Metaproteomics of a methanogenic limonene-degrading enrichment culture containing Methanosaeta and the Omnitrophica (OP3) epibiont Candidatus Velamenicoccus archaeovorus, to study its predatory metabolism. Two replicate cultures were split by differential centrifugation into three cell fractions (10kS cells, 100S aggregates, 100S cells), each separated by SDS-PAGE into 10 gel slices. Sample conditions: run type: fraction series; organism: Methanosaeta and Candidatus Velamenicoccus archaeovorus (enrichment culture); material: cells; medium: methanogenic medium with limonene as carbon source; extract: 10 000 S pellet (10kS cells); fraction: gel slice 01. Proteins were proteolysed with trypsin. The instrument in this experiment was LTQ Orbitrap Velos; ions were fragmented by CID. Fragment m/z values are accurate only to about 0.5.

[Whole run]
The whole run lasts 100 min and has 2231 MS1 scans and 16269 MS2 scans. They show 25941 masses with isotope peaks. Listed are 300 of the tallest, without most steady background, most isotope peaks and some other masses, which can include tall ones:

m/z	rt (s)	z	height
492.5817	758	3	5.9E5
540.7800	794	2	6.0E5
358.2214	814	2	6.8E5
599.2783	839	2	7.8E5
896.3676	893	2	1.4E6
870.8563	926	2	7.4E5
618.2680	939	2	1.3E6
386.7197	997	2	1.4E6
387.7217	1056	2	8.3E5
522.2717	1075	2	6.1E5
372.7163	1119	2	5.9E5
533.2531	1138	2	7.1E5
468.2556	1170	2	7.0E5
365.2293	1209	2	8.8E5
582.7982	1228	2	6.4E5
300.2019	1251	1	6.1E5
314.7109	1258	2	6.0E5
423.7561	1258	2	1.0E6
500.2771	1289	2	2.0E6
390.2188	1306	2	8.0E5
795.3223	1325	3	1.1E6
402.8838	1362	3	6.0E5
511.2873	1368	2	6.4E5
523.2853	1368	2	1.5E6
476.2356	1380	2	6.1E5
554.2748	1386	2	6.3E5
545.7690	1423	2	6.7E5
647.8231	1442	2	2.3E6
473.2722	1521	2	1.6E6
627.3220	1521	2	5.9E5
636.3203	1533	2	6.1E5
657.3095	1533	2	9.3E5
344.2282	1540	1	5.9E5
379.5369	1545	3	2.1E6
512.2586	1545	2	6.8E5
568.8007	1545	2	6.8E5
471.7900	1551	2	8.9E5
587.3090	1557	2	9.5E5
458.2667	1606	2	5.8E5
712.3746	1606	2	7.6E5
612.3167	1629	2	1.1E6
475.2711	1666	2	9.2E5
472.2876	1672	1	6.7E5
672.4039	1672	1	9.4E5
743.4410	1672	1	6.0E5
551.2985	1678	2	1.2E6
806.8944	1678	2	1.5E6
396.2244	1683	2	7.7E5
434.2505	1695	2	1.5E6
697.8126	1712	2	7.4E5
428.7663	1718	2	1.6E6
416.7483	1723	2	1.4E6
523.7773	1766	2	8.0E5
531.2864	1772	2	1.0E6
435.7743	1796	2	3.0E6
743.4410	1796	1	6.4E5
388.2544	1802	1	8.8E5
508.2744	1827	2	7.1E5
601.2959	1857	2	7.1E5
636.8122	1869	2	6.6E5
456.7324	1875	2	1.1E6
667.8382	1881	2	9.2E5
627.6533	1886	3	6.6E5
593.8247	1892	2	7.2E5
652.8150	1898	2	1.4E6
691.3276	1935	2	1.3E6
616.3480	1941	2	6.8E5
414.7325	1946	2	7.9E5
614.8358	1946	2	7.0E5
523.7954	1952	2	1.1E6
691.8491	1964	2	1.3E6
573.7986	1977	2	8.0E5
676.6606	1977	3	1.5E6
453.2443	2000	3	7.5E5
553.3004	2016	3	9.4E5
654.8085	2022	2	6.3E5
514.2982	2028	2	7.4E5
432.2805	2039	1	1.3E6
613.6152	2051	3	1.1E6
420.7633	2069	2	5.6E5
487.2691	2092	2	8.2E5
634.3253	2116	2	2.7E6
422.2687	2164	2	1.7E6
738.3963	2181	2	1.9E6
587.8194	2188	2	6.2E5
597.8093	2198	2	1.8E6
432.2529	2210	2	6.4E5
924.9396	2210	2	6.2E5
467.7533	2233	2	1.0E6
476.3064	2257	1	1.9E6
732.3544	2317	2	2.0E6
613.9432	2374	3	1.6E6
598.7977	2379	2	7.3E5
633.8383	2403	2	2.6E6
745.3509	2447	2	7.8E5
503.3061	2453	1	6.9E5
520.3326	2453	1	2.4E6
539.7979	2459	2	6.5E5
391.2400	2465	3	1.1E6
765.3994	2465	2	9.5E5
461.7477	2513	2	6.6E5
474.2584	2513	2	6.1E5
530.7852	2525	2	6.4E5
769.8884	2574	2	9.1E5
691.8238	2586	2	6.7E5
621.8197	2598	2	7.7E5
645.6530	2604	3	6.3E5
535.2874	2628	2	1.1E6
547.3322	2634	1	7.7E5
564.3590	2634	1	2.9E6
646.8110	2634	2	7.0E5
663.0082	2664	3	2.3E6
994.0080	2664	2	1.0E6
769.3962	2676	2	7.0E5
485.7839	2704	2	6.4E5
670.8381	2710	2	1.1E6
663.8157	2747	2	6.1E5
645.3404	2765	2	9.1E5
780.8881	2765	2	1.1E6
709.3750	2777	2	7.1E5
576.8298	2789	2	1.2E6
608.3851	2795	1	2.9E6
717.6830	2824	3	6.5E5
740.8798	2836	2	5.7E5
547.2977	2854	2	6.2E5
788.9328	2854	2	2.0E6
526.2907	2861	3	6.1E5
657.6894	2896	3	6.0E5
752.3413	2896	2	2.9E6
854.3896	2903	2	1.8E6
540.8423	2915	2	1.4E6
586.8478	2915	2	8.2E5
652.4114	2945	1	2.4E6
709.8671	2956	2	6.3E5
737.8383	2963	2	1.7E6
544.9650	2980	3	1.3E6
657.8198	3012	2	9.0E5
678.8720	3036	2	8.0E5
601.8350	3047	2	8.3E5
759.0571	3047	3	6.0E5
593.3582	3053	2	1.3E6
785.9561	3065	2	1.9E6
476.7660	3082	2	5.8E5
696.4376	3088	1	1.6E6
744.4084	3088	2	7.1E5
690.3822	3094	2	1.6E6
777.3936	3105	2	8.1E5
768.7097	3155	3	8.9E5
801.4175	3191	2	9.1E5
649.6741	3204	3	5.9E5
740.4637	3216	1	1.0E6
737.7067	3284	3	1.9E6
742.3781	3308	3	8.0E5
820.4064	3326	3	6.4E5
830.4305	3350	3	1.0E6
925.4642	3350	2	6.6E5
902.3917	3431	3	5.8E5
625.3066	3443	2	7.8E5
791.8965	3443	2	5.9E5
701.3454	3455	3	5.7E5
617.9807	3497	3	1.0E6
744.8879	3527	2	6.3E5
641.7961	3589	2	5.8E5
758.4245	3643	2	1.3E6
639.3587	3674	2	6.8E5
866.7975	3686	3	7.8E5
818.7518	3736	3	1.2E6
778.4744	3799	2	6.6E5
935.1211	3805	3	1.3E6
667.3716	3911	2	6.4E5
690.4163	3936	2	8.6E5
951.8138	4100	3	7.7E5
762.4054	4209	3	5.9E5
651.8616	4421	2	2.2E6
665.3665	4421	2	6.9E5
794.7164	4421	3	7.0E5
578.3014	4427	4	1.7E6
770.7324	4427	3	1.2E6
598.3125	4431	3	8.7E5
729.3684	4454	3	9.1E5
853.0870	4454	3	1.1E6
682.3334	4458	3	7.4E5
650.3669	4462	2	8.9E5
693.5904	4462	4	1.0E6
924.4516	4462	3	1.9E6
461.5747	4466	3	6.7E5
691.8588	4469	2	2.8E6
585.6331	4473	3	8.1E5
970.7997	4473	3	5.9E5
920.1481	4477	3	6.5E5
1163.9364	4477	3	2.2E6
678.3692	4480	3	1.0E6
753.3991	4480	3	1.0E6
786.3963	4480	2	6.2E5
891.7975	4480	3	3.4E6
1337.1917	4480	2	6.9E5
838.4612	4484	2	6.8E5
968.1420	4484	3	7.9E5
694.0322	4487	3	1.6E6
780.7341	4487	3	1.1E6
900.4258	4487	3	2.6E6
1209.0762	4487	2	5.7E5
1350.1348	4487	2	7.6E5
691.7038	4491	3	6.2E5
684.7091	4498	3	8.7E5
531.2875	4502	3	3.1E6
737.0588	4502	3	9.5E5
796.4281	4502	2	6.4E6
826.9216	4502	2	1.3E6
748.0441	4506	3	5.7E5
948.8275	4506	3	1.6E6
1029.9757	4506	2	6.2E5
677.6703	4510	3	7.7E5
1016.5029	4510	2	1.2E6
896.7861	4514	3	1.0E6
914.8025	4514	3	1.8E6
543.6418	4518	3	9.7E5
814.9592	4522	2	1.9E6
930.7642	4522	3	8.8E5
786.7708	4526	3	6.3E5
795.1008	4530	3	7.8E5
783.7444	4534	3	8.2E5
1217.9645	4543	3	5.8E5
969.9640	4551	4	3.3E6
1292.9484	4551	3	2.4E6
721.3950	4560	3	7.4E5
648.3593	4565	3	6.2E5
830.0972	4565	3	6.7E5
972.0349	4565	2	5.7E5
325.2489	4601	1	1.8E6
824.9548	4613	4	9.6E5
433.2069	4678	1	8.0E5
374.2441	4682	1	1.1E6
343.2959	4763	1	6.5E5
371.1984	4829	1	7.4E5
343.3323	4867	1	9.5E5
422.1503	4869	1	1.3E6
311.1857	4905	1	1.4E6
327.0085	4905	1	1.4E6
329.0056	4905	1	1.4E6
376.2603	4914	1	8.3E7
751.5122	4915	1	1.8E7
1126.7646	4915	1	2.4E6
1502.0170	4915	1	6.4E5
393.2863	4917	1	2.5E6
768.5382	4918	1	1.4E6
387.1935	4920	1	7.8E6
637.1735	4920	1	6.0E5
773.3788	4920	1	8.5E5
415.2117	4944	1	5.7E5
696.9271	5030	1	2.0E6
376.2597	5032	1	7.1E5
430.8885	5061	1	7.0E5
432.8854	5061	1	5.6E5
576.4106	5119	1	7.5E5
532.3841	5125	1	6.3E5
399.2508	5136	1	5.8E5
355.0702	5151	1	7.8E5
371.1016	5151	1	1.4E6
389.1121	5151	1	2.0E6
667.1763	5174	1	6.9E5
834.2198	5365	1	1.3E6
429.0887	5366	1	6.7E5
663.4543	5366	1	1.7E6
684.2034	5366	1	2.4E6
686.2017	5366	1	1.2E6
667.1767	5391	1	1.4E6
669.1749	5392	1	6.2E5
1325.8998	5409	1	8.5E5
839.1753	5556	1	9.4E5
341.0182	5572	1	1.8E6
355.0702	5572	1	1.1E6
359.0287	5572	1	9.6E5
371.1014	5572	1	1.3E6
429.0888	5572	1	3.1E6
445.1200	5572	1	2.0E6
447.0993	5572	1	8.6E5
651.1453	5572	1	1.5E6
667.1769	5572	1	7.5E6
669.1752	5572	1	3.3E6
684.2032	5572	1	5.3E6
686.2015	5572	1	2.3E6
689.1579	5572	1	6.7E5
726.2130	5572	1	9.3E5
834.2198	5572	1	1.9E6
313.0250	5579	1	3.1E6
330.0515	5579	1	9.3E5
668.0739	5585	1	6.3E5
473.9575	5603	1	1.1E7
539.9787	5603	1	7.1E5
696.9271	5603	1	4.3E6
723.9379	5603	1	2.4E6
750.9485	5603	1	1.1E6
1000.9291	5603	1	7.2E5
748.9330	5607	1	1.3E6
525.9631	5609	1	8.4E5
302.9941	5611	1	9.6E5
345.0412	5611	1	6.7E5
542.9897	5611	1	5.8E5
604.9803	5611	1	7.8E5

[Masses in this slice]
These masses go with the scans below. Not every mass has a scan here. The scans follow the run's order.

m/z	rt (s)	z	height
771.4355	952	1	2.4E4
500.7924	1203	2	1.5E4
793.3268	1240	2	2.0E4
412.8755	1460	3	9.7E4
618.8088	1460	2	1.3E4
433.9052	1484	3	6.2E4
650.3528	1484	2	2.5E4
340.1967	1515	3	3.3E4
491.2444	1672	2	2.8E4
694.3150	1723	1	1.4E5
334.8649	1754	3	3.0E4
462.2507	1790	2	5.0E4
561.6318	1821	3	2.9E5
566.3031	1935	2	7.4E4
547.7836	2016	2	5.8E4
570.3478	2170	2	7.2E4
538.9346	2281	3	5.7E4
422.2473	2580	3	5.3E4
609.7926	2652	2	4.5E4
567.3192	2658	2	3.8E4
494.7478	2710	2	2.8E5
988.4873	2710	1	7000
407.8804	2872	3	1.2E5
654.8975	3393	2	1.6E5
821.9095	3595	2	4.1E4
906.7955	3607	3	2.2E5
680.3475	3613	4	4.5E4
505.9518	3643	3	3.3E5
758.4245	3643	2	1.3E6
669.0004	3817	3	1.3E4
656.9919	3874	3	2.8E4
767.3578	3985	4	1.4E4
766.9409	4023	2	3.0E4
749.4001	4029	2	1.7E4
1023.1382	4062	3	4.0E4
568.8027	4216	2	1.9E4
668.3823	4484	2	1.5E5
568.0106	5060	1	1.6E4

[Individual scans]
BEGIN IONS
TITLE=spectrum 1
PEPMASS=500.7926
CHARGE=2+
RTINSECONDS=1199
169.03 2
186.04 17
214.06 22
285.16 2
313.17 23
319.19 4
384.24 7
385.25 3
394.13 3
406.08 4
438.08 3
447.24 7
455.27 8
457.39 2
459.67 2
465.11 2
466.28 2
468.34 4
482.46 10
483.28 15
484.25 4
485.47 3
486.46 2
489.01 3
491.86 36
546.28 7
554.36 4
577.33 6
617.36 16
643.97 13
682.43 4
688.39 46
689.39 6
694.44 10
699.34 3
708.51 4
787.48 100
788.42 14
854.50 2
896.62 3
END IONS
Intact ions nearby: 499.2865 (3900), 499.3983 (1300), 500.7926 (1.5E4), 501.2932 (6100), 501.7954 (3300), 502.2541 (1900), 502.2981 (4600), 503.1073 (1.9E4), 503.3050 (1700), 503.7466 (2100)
Candidate peptides: {"NVVAAVQTAK": "99%"}
Matched peaks:
ion	m/z
a2	186.04
b2	214.06
a3	285.16
b3	313.17
y3	319.19
b4	384.24
b4 isotope	385.25
y4	447.24
b5	455.27
precursor-H2O++	491.86
y5	546.28
b6	554.36
y6	617.36
b7	682.43
y7	688.39
y7 isotope	689.39
y8	787.48
y8 isotope	788.42
b9	854.50

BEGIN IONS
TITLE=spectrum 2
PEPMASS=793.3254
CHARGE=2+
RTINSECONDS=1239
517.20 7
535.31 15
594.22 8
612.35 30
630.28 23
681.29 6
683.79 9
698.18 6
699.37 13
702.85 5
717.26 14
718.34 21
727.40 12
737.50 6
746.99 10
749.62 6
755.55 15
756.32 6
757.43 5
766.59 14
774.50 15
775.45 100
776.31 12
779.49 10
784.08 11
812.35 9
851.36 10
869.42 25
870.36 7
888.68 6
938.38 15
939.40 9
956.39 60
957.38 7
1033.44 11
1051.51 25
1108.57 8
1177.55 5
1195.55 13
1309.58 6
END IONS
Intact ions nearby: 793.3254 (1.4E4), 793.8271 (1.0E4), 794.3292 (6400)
Candidate peptides: {"GGSGGGGSISGGGYGSGGGSGG": "90%"}
Matched peaks:
ion	m/z
y8	535.31
b9-H2O	612.35
b9	630.28
y9-NH3	681.29
y9	698.18
b10-H2O	699.37
b10	717.26
y10	755.55
b11	774.50
y11	812.35
y12-H2O	851.36
y12	869.42
y13-H2O	938.38
y13-H2O isotope	939.40
y13	956.39
y13 isotope	957.38
b14-H2O	1033.44
b14	1051.51
b15	1108.57
b16-H2O	1177.55
b16	1195.55

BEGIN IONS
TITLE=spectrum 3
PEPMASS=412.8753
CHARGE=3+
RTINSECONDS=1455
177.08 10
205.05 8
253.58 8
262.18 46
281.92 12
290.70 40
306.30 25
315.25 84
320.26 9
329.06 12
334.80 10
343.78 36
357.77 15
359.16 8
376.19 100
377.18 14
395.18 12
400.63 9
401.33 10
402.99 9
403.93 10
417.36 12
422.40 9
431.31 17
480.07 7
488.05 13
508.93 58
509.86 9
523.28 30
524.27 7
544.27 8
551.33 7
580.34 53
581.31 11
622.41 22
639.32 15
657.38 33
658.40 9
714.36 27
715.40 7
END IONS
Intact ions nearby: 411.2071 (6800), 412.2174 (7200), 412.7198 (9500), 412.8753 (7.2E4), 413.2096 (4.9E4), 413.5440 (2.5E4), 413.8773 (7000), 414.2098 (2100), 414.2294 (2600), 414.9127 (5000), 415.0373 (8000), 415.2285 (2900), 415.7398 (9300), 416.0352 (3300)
Candidate peptides: {"YVHGSIGFNSR": "99%"}
Matched peaks:
ion	m/z
y2	262.18
y5++	290.70
b7++	357.77
y3-NH3	359.16
y3	376.19
y3 isotope	377.18
b8-H2O++	422.40
b8++	431.31
y9++ or b9++	488.05
y4	523.28
y4 isotope	524.27
b5	544.27
y5	580.34
y5 isotope	581.31
b6-H2O	639.32
b6	657.38
b6 isotope	658.40
b7	714.36
b7 isotope	715.40

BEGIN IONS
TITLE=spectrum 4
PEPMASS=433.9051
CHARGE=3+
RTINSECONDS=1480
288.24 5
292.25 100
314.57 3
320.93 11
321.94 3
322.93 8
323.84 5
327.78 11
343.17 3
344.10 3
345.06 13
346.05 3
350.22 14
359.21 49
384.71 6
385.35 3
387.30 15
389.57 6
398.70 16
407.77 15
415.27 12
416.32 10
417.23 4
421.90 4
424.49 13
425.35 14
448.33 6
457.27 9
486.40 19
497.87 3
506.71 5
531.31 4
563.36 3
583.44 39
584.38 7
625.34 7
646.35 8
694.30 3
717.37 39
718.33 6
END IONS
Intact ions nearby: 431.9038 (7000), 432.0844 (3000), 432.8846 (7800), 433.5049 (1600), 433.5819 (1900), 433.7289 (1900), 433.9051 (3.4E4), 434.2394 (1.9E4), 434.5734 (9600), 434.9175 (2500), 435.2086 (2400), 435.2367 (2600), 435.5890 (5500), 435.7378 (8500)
Candidate peptides: {"SRDTADAPVVLR": "99%"}
Matched peaks:
ion	m/z
y2	288.24
y5++	292.25
y6++	327.78
b7-H2O++	350.22
b3 or b7++	359.21
y7++	385.35
y3	387.30
b8-H2O++	398.70
b8++	407.77
b9++	457.27
y4	486.40
b5	531.31
b11++	563.36
y5	583.44
y5 isotope	584.38
b6	646.35
b7	717.37
b7 isotope	718.33

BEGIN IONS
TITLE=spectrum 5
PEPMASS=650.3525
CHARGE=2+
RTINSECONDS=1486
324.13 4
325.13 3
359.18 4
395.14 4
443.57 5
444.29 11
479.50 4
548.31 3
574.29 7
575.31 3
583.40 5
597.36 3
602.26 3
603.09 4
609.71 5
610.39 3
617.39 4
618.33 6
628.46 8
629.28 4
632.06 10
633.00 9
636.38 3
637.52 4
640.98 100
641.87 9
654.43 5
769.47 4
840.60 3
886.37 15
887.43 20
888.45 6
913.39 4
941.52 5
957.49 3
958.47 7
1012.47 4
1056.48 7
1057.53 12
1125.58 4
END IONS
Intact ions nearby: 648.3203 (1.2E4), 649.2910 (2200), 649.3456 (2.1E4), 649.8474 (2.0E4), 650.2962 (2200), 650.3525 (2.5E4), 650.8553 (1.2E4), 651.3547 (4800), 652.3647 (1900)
Candidate peptides: {"SRDTADAPVVLR": "99%"}
Matched peaks:
ion	m/z
b3	359.18
y5	583.40
a6	618.33
y6-H2O	636.38
precursor-H2O++	640.98
y6	654.43
y7	769.47
y8	840.60
b9	913.39
y9	941.52
b10	1012.47
y10	1056.48
b11	1125.58

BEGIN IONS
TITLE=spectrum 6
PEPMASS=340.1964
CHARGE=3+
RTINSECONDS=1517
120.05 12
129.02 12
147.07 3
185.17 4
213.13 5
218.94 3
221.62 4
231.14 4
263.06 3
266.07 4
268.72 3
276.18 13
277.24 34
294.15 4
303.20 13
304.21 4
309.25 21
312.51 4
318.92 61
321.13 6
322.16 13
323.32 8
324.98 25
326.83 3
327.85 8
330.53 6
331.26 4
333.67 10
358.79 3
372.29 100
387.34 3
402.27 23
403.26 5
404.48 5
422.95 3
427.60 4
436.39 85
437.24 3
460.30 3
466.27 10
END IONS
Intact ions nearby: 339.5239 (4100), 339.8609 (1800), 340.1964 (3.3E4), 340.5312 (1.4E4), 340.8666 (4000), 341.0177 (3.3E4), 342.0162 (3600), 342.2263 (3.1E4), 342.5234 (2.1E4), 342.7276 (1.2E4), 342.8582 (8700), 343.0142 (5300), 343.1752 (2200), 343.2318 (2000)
Candidate peptides: {"FKPPM[+15.9949]VGVK": "99%"}
Matched peaks:
ion	m/z
immonium F	120.05
y1-H2O	129.02
y1	147.07
b2	276.18
y3	303.20
b5++	309.25
y7++	372.29
y4	402.27
y4 isotope	403.26
y8++	436.39

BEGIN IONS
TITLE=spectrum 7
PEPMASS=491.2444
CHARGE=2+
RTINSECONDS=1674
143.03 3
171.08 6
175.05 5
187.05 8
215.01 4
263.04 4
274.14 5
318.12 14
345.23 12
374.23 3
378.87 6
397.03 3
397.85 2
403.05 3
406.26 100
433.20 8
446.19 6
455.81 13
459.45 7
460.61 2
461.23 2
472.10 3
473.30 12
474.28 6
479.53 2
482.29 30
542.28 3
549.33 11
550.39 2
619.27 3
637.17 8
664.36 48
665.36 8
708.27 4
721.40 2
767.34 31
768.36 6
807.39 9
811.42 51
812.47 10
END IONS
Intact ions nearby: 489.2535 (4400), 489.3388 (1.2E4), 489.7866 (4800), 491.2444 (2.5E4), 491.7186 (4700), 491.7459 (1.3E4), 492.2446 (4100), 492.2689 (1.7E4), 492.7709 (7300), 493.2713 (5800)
Candidate peptides: {"AVM[+15.9949]DGFAVR": "99%"}
Matched peaks:
ion	m/z
a2	143.03
b2	171.08
y1	175.05
y2	274.14
b3	318.12
y3	345.23
y7++	406.26
b4	433.20
y8++	455.81
b5-H2O	472.10
precursor-H2O++	482.29
y5	549.33
y5 isotope	550.39
b6-H2O	619.27
b6	637.17
y6	664.36
y6 isotope	665.36
b7	708.27
b8	807.39
y7	811.42
y7 isotope	812.47

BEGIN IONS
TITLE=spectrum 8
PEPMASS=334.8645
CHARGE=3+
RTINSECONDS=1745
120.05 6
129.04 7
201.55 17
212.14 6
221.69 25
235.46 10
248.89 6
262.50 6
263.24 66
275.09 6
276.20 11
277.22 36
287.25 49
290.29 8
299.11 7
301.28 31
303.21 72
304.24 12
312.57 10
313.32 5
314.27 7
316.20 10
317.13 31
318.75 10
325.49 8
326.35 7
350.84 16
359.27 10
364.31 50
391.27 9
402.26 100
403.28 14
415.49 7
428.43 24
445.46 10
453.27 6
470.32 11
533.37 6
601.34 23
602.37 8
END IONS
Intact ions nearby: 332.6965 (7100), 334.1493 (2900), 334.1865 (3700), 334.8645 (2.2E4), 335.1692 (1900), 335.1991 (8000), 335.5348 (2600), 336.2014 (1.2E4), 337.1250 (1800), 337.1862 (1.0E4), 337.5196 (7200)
Against scan 6, this peptide measures about 16.00 Da lighter. The peaks in common include that scan's b2, y3 and y4. Shifted by that mass, divided by the ion's charge: scan 6's b5++ to 301.28, y7++ to 364.31, y8++ to 428.43.
Candidate peptides: {"FKPPMVGVK": "99%"}
Matched peaks:
ion	m/z
y1-H2O	129.04
y4++	201.55
b2	276.20
b5++	301.28
y3	303.21
b6++	350.84
y7++	364.31
y4	402.26
y4 isotope	403.28
y8++	428.43
b4-NH3	453.27
b4	470.32
y5	533.37
b5	601.34
b5 isotope	602.37

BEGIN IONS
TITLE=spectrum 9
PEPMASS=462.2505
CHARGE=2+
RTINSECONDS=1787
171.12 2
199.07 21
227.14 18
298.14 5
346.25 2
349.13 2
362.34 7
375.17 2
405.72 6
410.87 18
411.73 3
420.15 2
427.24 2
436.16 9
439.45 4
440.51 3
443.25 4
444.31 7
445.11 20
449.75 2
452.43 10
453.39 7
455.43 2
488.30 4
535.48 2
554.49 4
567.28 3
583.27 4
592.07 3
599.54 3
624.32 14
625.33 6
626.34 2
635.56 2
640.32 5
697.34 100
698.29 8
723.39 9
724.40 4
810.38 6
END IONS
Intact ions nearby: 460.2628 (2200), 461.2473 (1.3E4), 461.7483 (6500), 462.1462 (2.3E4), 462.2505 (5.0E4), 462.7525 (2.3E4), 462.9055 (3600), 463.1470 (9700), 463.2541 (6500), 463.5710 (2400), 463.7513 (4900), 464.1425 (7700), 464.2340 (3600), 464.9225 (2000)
Candidate peptides: {"ILGGFSSSR": "99%"}
Matched peaks:
ion	m/z
a2	199.07
b2	227.14
y3	349.13
y8++	405.72
y4	436.16
b5	488.30
y5	583.27
y6	640.32
y7	697.34
y7 isotope	698.29
y8	810.38

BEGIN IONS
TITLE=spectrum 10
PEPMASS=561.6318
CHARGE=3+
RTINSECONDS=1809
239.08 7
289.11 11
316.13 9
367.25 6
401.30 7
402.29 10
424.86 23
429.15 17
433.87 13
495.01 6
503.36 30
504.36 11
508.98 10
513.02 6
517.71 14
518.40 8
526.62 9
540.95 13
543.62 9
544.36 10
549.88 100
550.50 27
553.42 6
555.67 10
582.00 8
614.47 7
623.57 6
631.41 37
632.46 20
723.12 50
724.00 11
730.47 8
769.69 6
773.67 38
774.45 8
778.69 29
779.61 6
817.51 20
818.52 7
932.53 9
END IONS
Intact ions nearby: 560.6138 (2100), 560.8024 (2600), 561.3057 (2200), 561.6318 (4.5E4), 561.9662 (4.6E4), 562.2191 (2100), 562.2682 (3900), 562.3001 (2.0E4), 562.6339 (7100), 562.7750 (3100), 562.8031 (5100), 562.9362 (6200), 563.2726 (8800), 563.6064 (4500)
Candidate peptides: {"HTGVDKLDSVQTIGGR": "99%"}
Matched peaks:
ion	m/z
b2	239.08
y3	289.11
y6++	316.13
y4	402.29
b8++	433.87
y5	503.36
y5 isotope	504.36
precursor-H2O+++	555.67
b11-H2O++	582.00
y6-NH3	614.47
y6	631.41
y6 isotope	632.46
y14++	723.12
y7	730.47
y15++	773.67
y8	817.51
y8 isotope	818.52
y9	932.53

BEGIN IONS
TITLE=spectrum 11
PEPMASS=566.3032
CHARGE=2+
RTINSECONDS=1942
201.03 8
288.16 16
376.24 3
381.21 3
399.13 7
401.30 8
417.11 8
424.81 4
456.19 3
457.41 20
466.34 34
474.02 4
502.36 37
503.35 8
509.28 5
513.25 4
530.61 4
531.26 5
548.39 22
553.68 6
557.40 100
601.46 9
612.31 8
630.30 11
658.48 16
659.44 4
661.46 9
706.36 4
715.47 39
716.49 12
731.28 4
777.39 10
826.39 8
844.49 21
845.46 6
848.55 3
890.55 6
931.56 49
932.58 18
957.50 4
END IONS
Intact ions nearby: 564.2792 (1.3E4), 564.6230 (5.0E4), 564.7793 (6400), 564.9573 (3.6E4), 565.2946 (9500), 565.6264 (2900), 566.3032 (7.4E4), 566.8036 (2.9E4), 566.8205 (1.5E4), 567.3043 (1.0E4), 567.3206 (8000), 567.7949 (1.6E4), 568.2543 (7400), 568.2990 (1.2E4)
Candidate peptides: {"AESEGGVTILR": "99%"}
Matched peaks:
ion	m/z
b2	201.03
b3 or y2	288.16
b4-H2O	399.13
y3	401.30
b4	417.11
b5-H2O	456.19
y9-H2O++	457.41
y9++	466.34
y4	502.36
y4 isotope	503.35
b6-H2O	513.25
b6	531.26
precursor-H2O++	557.40
y5	601.46
b7-H2O	612.31
b7	630.30
y6	658.48
y6 isotope	659.44
y7	715.47
y7 isotope	716.49
b8	731.28
b9-H2O	826.39
y8	844.49
y8 isotope	845.46
y9	931.56
y9 isotope	932.58
b10	957.50

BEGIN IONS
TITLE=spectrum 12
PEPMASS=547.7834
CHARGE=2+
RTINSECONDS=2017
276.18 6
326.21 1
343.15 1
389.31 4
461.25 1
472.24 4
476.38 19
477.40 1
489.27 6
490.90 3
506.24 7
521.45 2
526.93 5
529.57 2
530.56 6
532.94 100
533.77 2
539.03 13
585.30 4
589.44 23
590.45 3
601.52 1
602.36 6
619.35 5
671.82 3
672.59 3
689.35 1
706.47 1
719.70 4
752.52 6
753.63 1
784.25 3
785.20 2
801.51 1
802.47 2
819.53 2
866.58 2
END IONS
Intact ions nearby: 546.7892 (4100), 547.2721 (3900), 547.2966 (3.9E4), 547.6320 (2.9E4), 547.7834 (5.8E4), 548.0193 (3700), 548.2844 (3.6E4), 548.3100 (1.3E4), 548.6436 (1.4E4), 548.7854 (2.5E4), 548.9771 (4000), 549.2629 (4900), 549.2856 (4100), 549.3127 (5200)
Candidate peptides: {"GGNNYLSITR": "99%"}
Matched peaks:
ion	m/z
y2	276.18
b4-NH3	326.21
y3	389.31
y4	476.38
y4 isotope	477.40
b5-NH3	489.27
y8++	490.90
b5	506.24
precursor-H2O++	539.03
y5	589.44
y5 isotope	590.45
b6-NH3	602.36
b6	619.35
y6	752.52
y6 isotope	753.63
b8-NH3	802.47
y7	866.58

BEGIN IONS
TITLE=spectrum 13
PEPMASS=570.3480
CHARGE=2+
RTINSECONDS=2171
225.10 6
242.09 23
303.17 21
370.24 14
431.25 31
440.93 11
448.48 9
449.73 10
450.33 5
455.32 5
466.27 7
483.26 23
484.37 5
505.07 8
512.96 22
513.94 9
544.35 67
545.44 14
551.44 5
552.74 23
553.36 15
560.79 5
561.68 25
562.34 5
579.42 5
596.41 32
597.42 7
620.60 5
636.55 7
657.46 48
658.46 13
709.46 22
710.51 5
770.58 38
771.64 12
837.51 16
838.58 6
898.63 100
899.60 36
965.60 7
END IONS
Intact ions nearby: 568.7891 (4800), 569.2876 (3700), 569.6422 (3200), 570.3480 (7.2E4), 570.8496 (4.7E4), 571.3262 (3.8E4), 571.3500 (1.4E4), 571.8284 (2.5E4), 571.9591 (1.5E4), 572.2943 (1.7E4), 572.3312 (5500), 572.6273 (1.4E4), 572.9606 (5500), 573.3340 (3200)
Candidate peptides: {"LQQLIIQGAR": "99%"}
Matched peaks:
ion	m/z
b2-NH3	225.10
b2	242.09
y3	303.17
b3	370.24
y4	431.25
y8++	449.73
a4	455.32
b4-NH3	466.27
b4	483.26
b4 isotope	484.37
y5	544.35
y5 isotope	545.44
precursor-H2O++	561.68
b5-NH3	579.42
b5	596.41
b5 isotope	597.42
y6	657.46
y6 isotope	658.46
b6	709.46
b6 isotope	710.51
y7	770.58
y7 isotope	771.64
b7	837.51
b7 isotope	838.58
y8	898.63
y8 isotope	899.60
b9	965.60

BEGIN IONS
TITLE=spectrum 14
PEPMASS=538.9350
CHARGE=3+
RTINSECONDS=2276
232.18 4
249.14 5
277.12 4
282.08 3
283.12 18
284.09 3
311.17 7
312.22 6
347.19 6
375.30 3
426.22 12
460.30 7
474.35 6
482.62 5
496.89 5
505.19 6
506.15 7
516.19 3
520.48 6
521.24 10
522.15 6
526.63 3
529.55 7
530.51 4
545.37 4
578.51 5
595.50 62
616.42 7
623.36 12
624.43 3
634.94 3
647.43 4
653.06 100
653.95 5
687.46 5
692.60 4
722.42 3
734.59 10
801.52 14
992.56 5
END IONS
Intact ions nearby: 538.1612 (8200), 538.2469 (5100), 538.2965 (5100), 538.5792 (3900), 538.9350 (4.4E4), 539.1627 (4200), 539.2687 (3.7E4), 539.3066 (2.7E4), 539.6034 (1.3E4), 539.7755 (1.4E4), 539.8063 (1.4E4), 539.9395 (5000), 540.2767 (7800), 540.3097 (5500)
Candidate peptides: {"FYDPQKGGVYIDGR": "99%"}
Matched peaks:
ion	m/z
y2	232.18
a2	283.12
b2	311.17
y3	347.19
b3	426.22
y4	460.30
b9++	496.89
b4-H2O	505.19
b10++	578.51
y11++	595.50
y5	623.36
y5 isotope	624.43
b11++	634.94
y12++	653.06
b12++	692.60
y6	722.42
y13++	734.59
b9	992.56

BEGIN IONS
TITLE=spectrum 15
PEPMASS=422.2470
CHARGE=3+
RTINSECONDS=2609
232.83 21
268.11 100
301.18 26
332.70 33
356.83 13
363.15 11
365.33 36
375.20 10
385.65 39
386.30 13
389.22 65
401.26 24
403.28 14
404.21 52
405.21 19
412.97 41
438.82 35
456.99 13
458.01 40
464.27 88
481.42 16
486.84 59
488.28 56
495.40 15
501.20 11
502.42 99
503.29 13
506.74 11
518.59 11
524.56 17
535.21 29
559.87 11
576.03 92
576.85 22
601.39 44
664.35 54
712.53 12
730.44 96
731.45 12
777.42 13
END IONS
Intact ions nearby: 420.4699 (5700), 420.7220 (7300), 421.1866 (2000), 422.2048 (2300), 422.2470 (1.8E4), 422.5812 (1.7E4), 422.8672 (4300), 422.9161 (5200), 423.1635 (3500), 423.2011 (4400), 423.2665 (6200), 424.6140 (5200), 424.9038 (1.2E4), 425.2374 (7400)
Candidate peptides: {"HVQVAEIVLEK": "99%"}
Matched peaks:
ion	m/z
b4++	232.83
b5++	268.11
y5++	301.18
b6++	332.70
y6-H2O++	356.83
y3	389.22
y7++	401.26
b8++	438.82
b4	464.27
y4	488.28
b9++	495.40
b5	535.21
b10++	559.87
y5	601.39
b6	664.35
y6	730.44
y6 isotope	731.45
b7	777.42

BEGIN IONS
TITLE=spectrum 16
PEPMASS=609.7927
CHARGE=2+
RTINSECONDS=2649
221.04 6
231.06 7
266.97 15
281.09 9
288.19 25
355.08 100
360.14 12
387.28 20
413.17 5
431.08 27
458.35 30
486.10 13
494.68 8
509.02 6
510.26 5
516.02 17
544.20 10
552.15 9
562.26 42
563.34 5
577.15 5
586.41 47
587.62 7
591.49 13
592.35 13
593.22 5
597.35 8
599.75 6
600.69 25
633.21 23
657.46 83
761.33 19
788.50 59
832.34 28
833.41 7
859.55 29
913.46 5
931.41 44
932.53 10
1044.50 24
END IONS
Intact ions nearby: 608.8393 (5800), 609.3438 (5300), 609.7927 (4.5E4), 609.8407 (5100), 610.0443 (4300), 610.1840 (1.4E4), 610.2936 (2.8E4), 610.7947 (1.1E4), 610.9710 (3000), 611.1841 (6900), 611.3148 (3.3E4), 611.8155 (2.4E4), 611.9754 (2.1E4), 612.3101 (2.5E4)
Candidate peptides: {"DDEAMAQAVLR": "99%"}
Matched peaks:
ion	m/z
b2	231.06
y2	288.19
b3	360.14
y3	387.28
b4-H2O	413.17
b4	431.08
y4	458.35
y9++	494.68
b5-H2O	544.20
b5	562.26
b5 isotope	563.34
y5	586.41
precursor-H2O++	600.69
b6	633.21
y6	657.46
b7	761.33
y7	788.50
b8	832.34
b8 isotope	833.41
y8	859.55
b9-H2O	913.46
b9	931.41
b9 isotope	932.53
b10	1044.50

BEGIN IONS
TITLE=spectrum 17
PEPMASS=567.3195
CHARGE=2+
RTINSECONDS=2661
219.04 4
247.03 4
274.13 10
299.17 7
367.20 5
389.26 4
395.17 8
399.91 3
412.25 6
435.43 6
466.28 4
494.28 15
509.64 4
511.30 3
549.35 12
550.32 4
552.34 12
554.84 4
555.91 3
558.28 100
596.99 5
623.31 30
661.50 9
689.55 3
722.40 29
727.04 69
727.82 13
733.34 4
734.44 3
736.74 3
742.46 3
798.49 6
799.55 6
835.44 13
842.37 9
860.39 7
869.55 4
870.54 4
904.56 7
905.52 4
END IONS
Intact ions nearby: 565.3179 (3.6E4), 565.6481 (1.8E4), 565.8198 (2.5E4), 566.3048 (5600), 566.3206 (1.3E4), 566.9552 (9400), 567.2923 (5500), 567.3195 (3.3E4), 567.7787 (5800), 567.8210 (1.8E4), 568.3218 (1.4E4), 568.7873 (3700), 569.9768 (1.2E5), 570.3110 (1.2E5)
Candidate peptides: {"QGLIVAYDVR": "99%"}
Matched peaks:
ion	m/z
y2	274.13
b3	299.17
y3	389.26
b4-NH3	395.17
b4	412.25
b5-NH3	494.28
b5	511.30
y4	552.34
precursor-H2O++	558.28
y5	623.31
y6	722.40
y7	835.44
b8-H2O	842.37
b8	860.39

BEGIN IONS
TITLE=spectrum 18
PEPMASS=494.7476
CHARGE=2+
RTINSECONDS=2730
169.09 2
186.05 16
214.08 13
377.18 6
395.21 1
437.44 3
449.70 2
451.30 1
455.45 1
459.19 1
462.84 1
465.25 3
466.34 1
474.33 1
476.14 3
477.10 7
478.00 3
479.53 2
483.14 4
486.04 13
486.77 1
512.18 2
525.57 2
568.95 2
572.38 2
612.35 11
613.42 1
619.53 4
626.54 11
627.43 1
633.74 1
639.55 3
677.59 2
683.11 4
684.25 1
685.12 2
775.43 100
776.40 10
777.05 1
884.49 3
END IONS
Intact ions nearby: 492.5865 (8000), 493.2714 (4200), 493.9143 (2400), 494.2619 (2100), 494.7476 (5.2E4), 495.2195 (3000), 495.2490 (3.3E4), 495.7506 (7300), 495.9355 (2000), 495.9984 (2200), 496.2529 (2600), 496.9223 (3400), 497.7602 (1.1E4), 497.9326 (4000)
Candidate peptides: {"NVYFFGGGK": "98%"}
Matched peaks:
ion	m/z
a2 or y2-H2O	186.05
b2	214.08
b3	377.18
y5	465.25
y5 isotope	466.34
precursor-H2O++	486.04
y6	612.35
y6 isotope	613.42
y7	775.43
y7 isotope	776.40

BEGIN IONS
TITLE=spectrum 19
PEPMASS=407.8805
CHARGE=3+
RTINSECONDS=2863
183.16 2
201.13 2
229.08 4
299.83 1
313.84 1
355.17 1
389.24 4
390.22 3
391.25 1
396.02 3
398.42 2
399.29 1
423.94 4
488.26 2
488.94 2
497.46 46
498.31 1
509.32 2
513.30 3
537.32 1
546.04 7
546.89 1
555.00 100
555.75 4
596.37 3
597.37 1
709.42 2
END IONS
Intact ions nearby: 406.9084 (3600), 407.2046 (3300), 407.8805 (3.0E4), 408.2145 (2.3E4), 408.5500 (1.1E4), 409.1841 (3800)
Candidate peptides: {"IDFHLSSFQK": "99%"}
Matched peaks:
ion	m/z
a2	201.13
b2	229.08
y7++	423.94
y8-H2O++	488.26
y8++	497.46
y4	509.32
b4	513.30
y9++	555.00
y5	596.37
y5 isotope	597.37
y6	709.42

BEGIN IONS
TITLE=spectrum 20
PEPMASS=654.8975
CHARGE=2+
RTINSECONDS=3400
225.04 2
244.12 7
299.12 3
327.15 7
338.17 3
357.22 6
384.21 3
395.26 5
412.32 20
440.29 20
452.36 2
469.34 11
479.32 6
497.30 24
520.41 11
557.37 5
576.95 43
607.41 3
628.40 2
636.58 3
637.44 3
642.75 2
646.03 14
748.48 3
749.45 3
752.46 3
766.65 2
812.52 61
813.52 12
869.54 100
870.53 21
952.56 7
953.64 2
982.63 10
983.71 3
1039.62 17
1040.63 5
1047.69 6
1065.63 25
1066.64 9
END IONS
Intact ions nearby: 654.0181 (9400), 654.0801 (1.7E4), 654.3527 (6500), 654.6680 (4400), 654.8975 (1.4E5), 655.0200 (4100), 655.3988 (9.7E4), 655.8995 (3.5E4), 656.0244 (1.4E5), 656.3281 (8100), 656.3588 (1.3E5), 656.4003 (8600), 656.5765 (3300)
Candidate peptides: {"GVLGLGPSASILPK": "99%"}
Matched peaks:
ion	m/z
y2	244.12
a4	299.12
b4	327.15
y3	357.22
a5	412.32
b5	440.29
y4-H2O	452.36
a6	469.34
b6-H2O	479.32
b6	497.30
y11++	520.41
y5	557.37
y12++	576.95
y6	628.40
precursor-H2O++	646.03
b9	752.46
y8	812.52
y8 isotope	813.52
y9	869.54
y9 isotope	870.53
b11	952.56
b11 isotope	953.64
y10	982.63
y10 isotope	983.71
y11	1039.62
y11 isotope	1040.63
b12-H2O	1047.69
b12	1065.63
b12 isotope	1066.64

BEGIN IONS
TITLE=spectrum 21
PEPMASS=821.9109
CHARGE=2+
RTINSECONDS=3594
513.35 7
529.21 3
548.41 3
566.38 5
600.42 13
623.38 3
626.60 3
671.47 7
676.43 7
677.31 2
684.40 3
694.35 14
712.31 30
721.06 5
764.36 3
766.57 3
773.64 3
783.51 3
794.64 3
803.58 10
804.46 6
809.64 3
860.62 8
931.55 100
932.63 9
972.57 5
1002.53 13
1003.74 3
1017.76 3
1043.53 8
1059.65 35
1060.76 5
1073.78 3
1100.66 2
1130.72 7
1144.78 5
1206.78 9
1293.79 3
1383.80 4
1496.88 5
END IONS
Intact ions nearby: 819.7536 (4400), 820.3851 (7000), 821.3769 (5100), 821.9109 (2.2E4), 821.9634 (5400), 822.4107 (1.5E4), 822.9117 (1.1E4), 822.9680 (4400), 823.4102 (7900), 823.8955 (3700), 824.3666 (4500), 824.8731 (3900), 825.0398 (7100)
Candidate peptides: {"DSFSFGAPYAGPSVIK": "99%"}
Matched peaks:
ion	m/z
b5-H2O	566.38
y6	600.42
b6-H2O	623.38
y7	671.47
a7	684.40
b7-H2O	694.35
b7	712.31
y14++	721.06
y15++	764.36
y9	931.55
y9 isotope	932.63
b9	972.57
y10	1002.53
b10	1043.53
y11	1059.65
y11 isotope	1060.76
b11	1100.66
y12	1206.78
y13	1293.79
b14	1383.80
b15	1496.88

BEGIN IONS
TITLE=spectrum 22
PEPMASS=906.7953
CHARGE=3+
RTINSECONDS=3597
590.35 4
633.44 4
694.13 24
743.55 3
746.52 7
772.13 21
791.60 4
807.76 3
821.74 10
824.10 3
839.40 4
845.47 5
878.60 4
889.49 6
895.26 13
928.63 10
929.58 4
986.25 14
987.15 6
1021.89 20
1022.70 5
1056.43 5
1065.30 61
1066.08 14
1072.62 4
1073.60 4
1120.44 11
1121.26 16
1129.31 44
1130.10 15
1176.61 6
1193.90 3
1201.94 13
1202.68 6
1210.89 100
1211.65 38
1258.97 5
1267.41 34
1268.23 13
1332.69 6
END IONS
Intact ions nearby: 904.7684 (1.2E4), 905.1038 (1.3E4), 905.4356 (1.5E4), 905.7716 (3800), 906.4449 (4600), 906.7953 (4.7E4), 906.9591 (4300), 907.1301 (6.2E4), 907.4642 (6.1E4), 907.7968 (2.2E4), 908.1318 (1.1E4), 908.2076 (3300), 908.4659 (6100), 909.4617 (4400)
Candidate peptides: {"GQIYQSADTLVGVGKEYYINTAATR": "99%"}
Matched peaks:
ion	m/z
b5	590.35
y6	633.44
y12++	694.13
y13++	743.55
y7	746.52
y14++	772.13
y15++	821.74
b16++	824.10
y17++	928.63
y18++	986.25
y19++	1021.89
y20++	1065.30
y9	1072.62
y21-H2O++ or y21-NH3++	1120.44
y21++	1129.31
b11	1176.61
y22-H2O++ or y10	1201.94
y22++	1210.89
y23++	1267.41
b13	1332.69

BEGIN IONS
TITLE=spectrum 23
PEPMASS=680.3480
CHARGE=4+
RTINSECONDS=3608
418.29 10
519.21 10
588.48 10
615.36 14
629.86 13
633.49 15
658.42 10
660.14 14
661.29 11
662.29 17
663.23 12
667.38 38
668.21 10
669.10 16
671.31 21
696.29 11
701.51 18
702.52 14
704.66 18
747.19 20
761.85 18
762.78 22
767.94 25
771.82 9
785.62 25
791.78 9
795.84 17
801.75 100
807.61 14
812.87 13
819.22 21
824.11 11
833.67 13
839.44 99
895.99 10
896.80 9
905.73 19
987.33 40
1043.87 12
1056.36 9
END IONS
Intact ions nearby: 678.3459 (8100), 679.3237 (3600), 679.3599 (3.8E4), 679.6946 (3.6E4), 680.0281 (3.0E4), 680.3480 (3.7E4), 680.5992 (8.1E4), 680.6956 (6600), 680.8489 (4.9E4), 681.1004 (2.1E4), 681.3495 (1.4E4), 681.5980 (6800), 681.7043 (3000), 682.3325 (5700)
Same neutral mass as scan 22, in a different charge state and at about the same time. The peaks in common include scan 22's b16++, y6 and y14++.
Candidate peptides: {"GQIYQSADTLVGVGKEYYINTAATR": "90%"}
Matched peaks:
ion	m/z
y4	418.29
y5	519.21
y6-H2O	615.36
y6	633.49
y14++	771.82
y22+++	807.61
b16++	824.11
b17++	905.73
b18++	987.33
b19++	1043.87

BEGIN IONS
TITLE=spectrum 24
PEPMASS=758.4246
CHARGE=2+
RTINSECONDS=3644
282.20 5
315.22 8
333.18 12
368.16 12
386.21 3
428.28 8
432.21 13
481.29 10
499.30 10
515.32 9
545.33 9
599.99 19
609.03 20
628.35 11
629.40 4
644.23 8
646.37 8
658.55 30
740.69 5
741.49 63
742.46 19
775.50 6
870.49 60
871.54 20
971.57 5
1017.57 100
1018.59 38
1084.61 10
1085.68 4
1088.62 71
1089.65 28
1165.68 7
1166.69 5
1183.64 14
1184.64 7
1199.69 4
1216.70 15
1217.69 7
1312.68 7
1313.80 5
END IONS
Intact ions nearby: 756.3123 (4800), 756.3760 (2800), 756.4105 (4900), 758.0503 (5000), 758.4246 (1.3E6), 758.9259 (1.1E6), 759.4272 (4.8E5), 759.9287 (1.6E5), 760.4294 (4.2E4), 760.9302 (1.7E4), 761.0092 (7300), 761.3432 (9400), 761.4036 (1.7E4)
Candidate peptides: {"LSVQAFEPVLVEGK": "99%"}
Matched peaks:
ion	m/z
b3-H2O	282.20
y3-H2O	315.22
y3	333.18
b4	428.28
y4	432.21
b5-H2O	481.29
b5	499.30
y5	545.33
y11-H2O++	599.99
y11++	609.03
b6-H2O	628.35
b6	646.37
y12++	658.55
y7	741.49
y7 isotope	742.46
b7	775.50
y8	870.49
y8 isotope	871.54
b9	971.57
y9	1017.57
y9 isotope	1018.59
b10	1084.61
b10 isotope	1085.68
y10	1088.62
y10 isotope	1089.65
b11-H2O	1165.68
b11	1183.64
b11 isotope	1184.64
y11-NH3	1199.69
y11	1216.70
y11 isotope	1217.69
b12	1312.68
b12 isotope	1313.80

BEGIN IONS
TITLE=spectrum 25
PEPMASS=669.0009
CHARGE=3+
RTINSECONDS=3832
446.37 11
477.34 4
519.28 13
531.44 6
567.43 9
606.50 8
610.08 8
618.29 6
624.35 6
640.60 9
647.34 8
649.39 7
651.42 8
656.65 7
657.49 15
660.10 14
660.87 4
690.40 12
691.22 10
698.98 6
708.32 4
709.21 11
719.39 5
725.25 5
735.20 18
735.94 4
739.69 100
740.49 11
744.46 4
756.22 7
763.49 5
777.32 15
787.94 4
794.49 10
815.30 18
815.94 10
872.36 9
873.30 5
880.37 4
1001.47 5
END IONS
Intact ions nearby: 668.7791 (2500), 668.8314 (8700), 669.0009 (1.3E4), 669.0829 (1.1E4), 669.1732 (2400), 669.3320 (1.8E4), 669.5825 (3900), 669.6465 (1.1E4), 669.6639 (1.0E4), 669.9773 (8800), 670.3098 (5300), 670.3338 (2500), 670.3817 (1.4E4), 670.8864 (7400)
Candidate peptides: {"HVLTVEDPIEFTFTDNK": "99%"}
Matched peaks:
ion	m/z
b8++	446.37
y4	477.34
b10++	567.43
y5	624.35
y6-NH3	708.32
y6	725.25
b7	794.49
b14++	815.30
y7	872.36
y7 isotope	873.30
y8	1001.47

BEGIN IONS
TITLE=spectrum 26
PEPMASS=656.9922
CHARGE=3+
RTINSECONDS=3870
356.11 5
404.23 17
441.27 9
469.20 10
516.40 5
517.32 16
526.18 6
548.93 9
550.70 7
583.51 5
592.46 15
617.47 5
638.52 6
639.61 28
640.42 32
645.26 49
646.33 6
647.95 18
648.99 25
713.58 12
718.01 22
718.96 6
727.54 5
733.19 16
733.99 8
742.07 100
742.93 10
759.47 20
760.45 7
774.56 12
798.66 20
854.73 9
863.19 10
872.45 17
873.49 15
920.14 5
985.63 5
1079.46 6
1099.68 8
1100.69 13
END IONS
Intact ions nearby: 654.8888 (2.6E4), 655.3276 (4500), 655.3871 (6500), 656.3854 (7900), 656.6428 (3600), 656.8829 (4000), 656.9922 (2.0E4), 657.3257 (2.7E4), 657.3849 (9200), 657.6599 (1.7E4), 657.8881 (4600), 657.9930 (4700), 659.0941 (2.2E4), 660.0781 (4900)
Candidate peptides: {"EDEIGELSHSLNQLTQR": "99%"}
Matched peaks:
ion	m/z
b3-H2O	356.11
y3	404.23
b4-H2O	469.20
y4	517.32
b5-H2O	526.18
y9++	548.93
y10-H2O++	583.51
y10++	592.46
y5	645.26
y5 isotope	646.33
y11++	648.99
y12++	713.58
b13-H2O++	718.01
y13++	742.07
y6	759.47
y6 isotope	760.45
b14-H2O++	774.56
y14++	798.66
y15++	863.19
y7	872.45
b10-H2O	1079.46

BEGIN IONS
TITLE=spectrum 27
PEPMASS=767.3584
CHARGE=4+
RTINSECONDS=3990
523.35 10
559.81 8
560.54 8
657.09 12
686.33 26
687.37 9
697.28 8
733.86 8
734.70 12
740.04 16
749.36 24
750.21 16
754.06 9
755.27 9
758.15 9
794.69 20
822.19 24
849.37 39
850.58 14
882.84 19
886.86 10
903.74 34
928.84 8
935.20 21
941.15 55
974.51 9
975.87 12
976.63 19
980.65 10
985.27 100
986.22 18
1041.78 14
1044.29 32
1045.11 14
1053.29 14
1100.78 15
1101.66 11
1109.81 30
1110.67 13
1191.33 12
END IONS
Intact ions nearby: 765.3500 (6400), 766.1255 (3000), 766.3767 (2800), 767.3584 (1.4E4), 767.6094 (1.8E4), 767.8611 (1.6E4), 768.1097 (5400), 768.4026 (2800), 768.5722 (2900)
Candidate peptides: {"FVYSSSENAIYYLNGHDGSLYYTGFAK": "90%"}
Matched peaks:
ion	m/z
y5	523.35
y17+++	657.09
y6	686.33
y6 isotope	687.37
y15++	822.19
y7	849.37
y16++	903.74
y25+++	941.15
y17++ or b9	985.27
y18++	1041.78
b19-H2O++ or b19-NH3++	1044.29
b19++	1053.29
b20++	1109.81
b21++	1191.33

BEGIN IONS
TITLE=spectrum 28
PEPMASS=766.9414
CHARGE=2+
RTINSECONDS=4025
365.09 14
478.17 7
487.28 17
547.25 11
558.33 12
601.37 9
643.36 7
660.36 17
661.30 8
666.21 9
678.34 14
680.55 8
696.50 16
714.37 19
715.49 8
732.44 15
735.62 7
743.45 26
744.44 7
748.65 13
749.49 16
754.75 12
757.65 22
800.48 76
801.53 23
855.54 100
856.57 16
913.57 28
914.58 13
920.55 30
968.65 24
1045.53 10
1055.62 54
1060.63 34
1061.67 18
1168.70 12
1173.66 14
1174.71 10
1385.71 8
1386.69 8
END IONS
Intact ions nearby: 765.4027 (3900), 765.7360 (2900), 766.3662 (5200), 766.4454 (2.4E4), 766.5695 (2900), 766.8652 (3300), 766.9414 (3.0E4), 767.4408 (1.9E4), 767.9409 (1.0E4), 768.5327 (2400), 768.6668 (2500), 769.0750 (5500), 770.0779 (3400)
Candidate peptides: {"SNYLSLPVQLALSK": "90%"}
Matched peaks:
ion	m/z
b3	365.09
b4	478.17
b5-H2O	547.25
b6-H2O	660.36
b6	678.34
y13-H2O++	714.37
y8	855.54
y8 isotope	856.57
y9	968.65
y10	1055.62
y11	1168.70
b13	1386.69

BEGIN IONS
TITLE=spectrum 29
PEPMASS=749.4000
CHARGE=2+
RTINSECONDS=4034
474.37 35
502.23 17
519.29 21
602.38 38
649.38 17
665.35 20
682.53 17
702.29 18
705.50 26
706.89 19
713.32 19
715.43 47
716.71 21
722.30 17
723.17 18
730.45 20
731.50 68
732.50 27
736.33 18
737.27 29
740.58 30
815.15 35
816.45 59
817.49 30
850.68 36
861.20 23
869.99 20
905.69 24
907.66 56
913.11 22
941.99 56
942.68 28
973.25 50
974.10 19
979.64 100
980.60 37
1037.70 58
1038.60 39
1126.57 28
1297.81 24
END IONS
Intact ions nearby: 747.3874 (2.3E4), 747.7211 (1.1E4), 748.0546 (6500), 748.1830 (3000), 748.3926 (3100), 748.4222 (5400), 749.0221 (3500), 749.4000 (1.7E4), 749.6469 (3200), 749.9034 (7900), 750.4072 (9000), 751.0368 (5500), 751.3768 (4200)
Candidate peptides: {"SLGNFYTIQDVLK": "99%"}
Matched peaks:
ion	m/z
y4	474.37
b5-NH3	502.23
b5	519.29
y5	602.38
y11++	649.38
b6-NH3	665.35
b6	682.53
y6	715.43
precursor-H2O++	740.58
y7	816.45
y7 isotope	817.49
y8	979.64
y8 isotope	980.60
y9	1126.57
y11	1297.81

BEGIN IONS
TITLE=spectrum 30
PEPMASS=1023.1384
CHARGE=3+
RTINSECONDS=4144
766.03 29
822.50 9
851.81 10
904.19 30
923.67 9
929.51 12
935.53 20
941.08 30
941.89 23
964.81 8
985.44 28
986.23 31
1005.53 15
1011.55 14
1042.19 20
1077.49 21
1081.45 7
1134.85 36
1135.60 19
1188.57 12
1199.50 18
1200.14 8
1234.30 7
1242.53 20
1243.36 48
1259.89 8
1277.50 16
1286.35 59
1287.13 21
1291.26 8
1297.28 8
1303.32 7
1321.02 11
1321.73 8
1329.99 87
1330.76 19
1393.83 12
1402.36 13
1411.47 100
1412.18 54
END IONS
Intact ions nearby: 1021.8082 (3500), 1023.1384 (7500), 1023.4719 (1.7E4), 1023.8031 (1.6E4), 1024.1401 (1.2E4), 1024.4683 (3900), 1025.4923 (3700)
Relative to scan 27, this peptide measures about 0.99 Da heavier. Recurring here: scan 27's y15++, y16++, y18++ and y25+++.
Candidate peptides: {"FVYSSSENAIYYLN[+0.9840]GHDGSLYYTGFAK": "70%"}
Matched peaks:
ion	m/z
y14++	766.03
y15++	822.50
y16++	904.19
y25+++	941.08
b9 or y17++	985.44
y18++	1042.19
y19++	1077.49
b10-NH3	1081.45
y20++	1134.85
y21++	1199.50
y22++	1242.53
y23++	1286.35
y24++	1329.99
y25-H2O++	1402.36
y25++	1411.47

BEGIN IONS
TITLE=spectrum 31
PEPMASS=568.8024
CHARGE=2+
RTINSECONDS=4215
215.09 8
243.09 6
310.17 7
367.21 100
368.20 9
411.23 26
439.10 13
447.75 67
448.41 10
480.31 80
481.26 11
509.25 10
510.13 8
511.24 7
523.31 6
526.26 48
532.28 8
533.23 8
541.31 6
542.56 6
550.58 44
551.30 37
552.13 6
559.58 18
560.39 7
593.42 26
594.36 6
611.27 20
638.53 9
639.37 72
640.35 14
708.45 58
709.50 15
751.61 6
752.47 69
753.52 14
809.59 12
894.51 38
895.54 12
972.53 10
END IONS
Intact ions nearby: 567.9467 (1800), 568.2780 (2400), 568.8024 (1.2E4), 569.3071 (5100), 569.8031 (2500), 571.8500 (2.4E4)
Candidate peptides: {"ELWDIIGYK": "99%"}
Matched peaks:
ion	m/z
a2	215.09
b2	243.09
y2	310.17
y3	367.21
y3 isotope	368.20
b3-H2O	411.23
y7++	447.75
y4	480.31
y4 isotope	481.26
b4-H2O	526.26
y5	593.42
y5 isotope	594.36
b5-H2O	639.37
b5-H2O isotope	640.35
y6	708.45
y6 isotope	709.50
b6-H2O	752.47
b6-H2O isotope	753.52
y7	894.51
y7 isotope	895.54
b8-H2O	972.53

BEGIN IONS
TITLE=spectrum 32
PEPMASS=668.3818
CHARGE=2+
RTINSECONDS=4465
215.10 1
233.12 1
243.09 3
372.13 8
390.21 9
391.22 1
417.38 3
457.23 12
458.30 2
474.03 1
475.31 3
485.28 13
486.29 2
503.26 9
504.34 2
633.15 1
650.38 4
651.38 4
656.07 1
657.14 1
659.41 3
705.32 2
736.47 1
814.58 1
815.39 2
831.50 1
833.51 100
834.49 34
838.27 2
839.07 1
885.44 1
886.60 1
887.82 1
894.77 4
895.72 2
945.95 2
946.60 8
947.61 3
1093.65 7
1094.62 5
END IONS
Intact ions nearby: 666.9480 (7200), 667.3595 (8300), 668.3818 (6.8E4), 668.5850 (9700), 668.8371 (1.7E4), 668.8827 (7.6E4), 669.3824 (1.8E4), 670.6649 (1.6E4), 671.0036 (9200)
Candidate peptides: {"ELFIPYLELAK": "90%"}
Matched peaks:
ion	m/z
a2	215.10
b2	243.09
b3-H2O	372.13
b3	390.21
b3 isotope	391.22
y7++	417.38
a4	475.31
b4-H2O	485.28
b4	503.26
b4 isotope	504.34
precursor-H2O++	659.41
y7-H2O	815.39
y7	833.51
y7 isotope	834.49
y8	946.60
y8 isotope	947.61
y9	1093.65
y9 isotope	1094.62

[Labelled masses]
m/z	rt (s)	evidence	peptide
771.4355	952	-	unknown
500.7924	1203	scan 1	NVVAAVQTAK
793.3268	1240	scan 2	GGSGGGGSISGGGYGSGGGSGG
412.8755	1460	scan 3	YVHGSIGFNSR
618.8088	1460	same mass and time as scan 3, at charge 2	YVHGSIGFNSR
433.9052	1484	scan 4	SRDTADAPVVLR
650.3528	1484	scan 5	SRDTADAPVVLR
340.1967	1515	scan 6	FKPPM[+15.9949]VGVK
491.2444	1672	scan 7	AVM[+15.9949]DGFAVR
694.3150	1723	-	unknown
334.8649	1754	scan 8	FKPPMVGVK
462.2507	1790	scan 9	ILGGFSSSR
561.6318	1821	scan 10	HTGVDKLDSVQTIGGR
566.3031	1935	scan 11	AESEGGVTILR
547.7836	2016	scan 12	GGNNYLSITR
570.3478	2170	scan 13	LQQLIIQGAR
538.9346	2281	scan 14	FYDPQKGGVYIDGR
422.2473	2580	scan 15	HVQVAEIVLEK
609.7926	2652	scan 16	DDEAMAQAVLR
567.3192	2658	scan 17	QGLIVAYDVR
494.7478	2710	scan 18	NVYFFGGGK
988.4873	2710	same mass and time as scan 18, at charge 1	NVYFFGGGK
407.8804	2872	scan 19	IDFHLSSFQK
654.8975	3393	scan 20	GVLGLGPSASILPK
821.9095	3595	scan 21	DSFSFGAPYAGPSVIK
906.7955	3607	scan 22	GQIYQSADTLVGVGKEYYINTAATR
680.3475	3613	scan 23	GQIYQSADTLVGVGKEYYINTAATR
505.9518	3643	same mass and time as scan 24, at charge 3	LSVQAFEPVLVEGK
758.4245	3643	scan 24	LSVQAFEPVLVEGK
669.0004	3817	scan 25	HVLTVEDPIEFTFTDNK
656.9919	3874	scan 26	EDEIGELSHSLNQLTQR
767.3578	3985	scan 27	FVYSSSENAIYYLNGHDGSLYYTGFAK
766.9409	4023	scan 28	SNYLSLPVQLALSK
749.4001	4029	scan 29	SLGNFYTIQDVLK
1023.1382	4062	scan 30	FVYSSSENAIYYLN[+0.9840]GHDGSLYYTGFAK (uncertain)
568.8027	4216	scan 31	ELWDIIGYK
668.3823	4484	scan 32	ELFIPYLELAK
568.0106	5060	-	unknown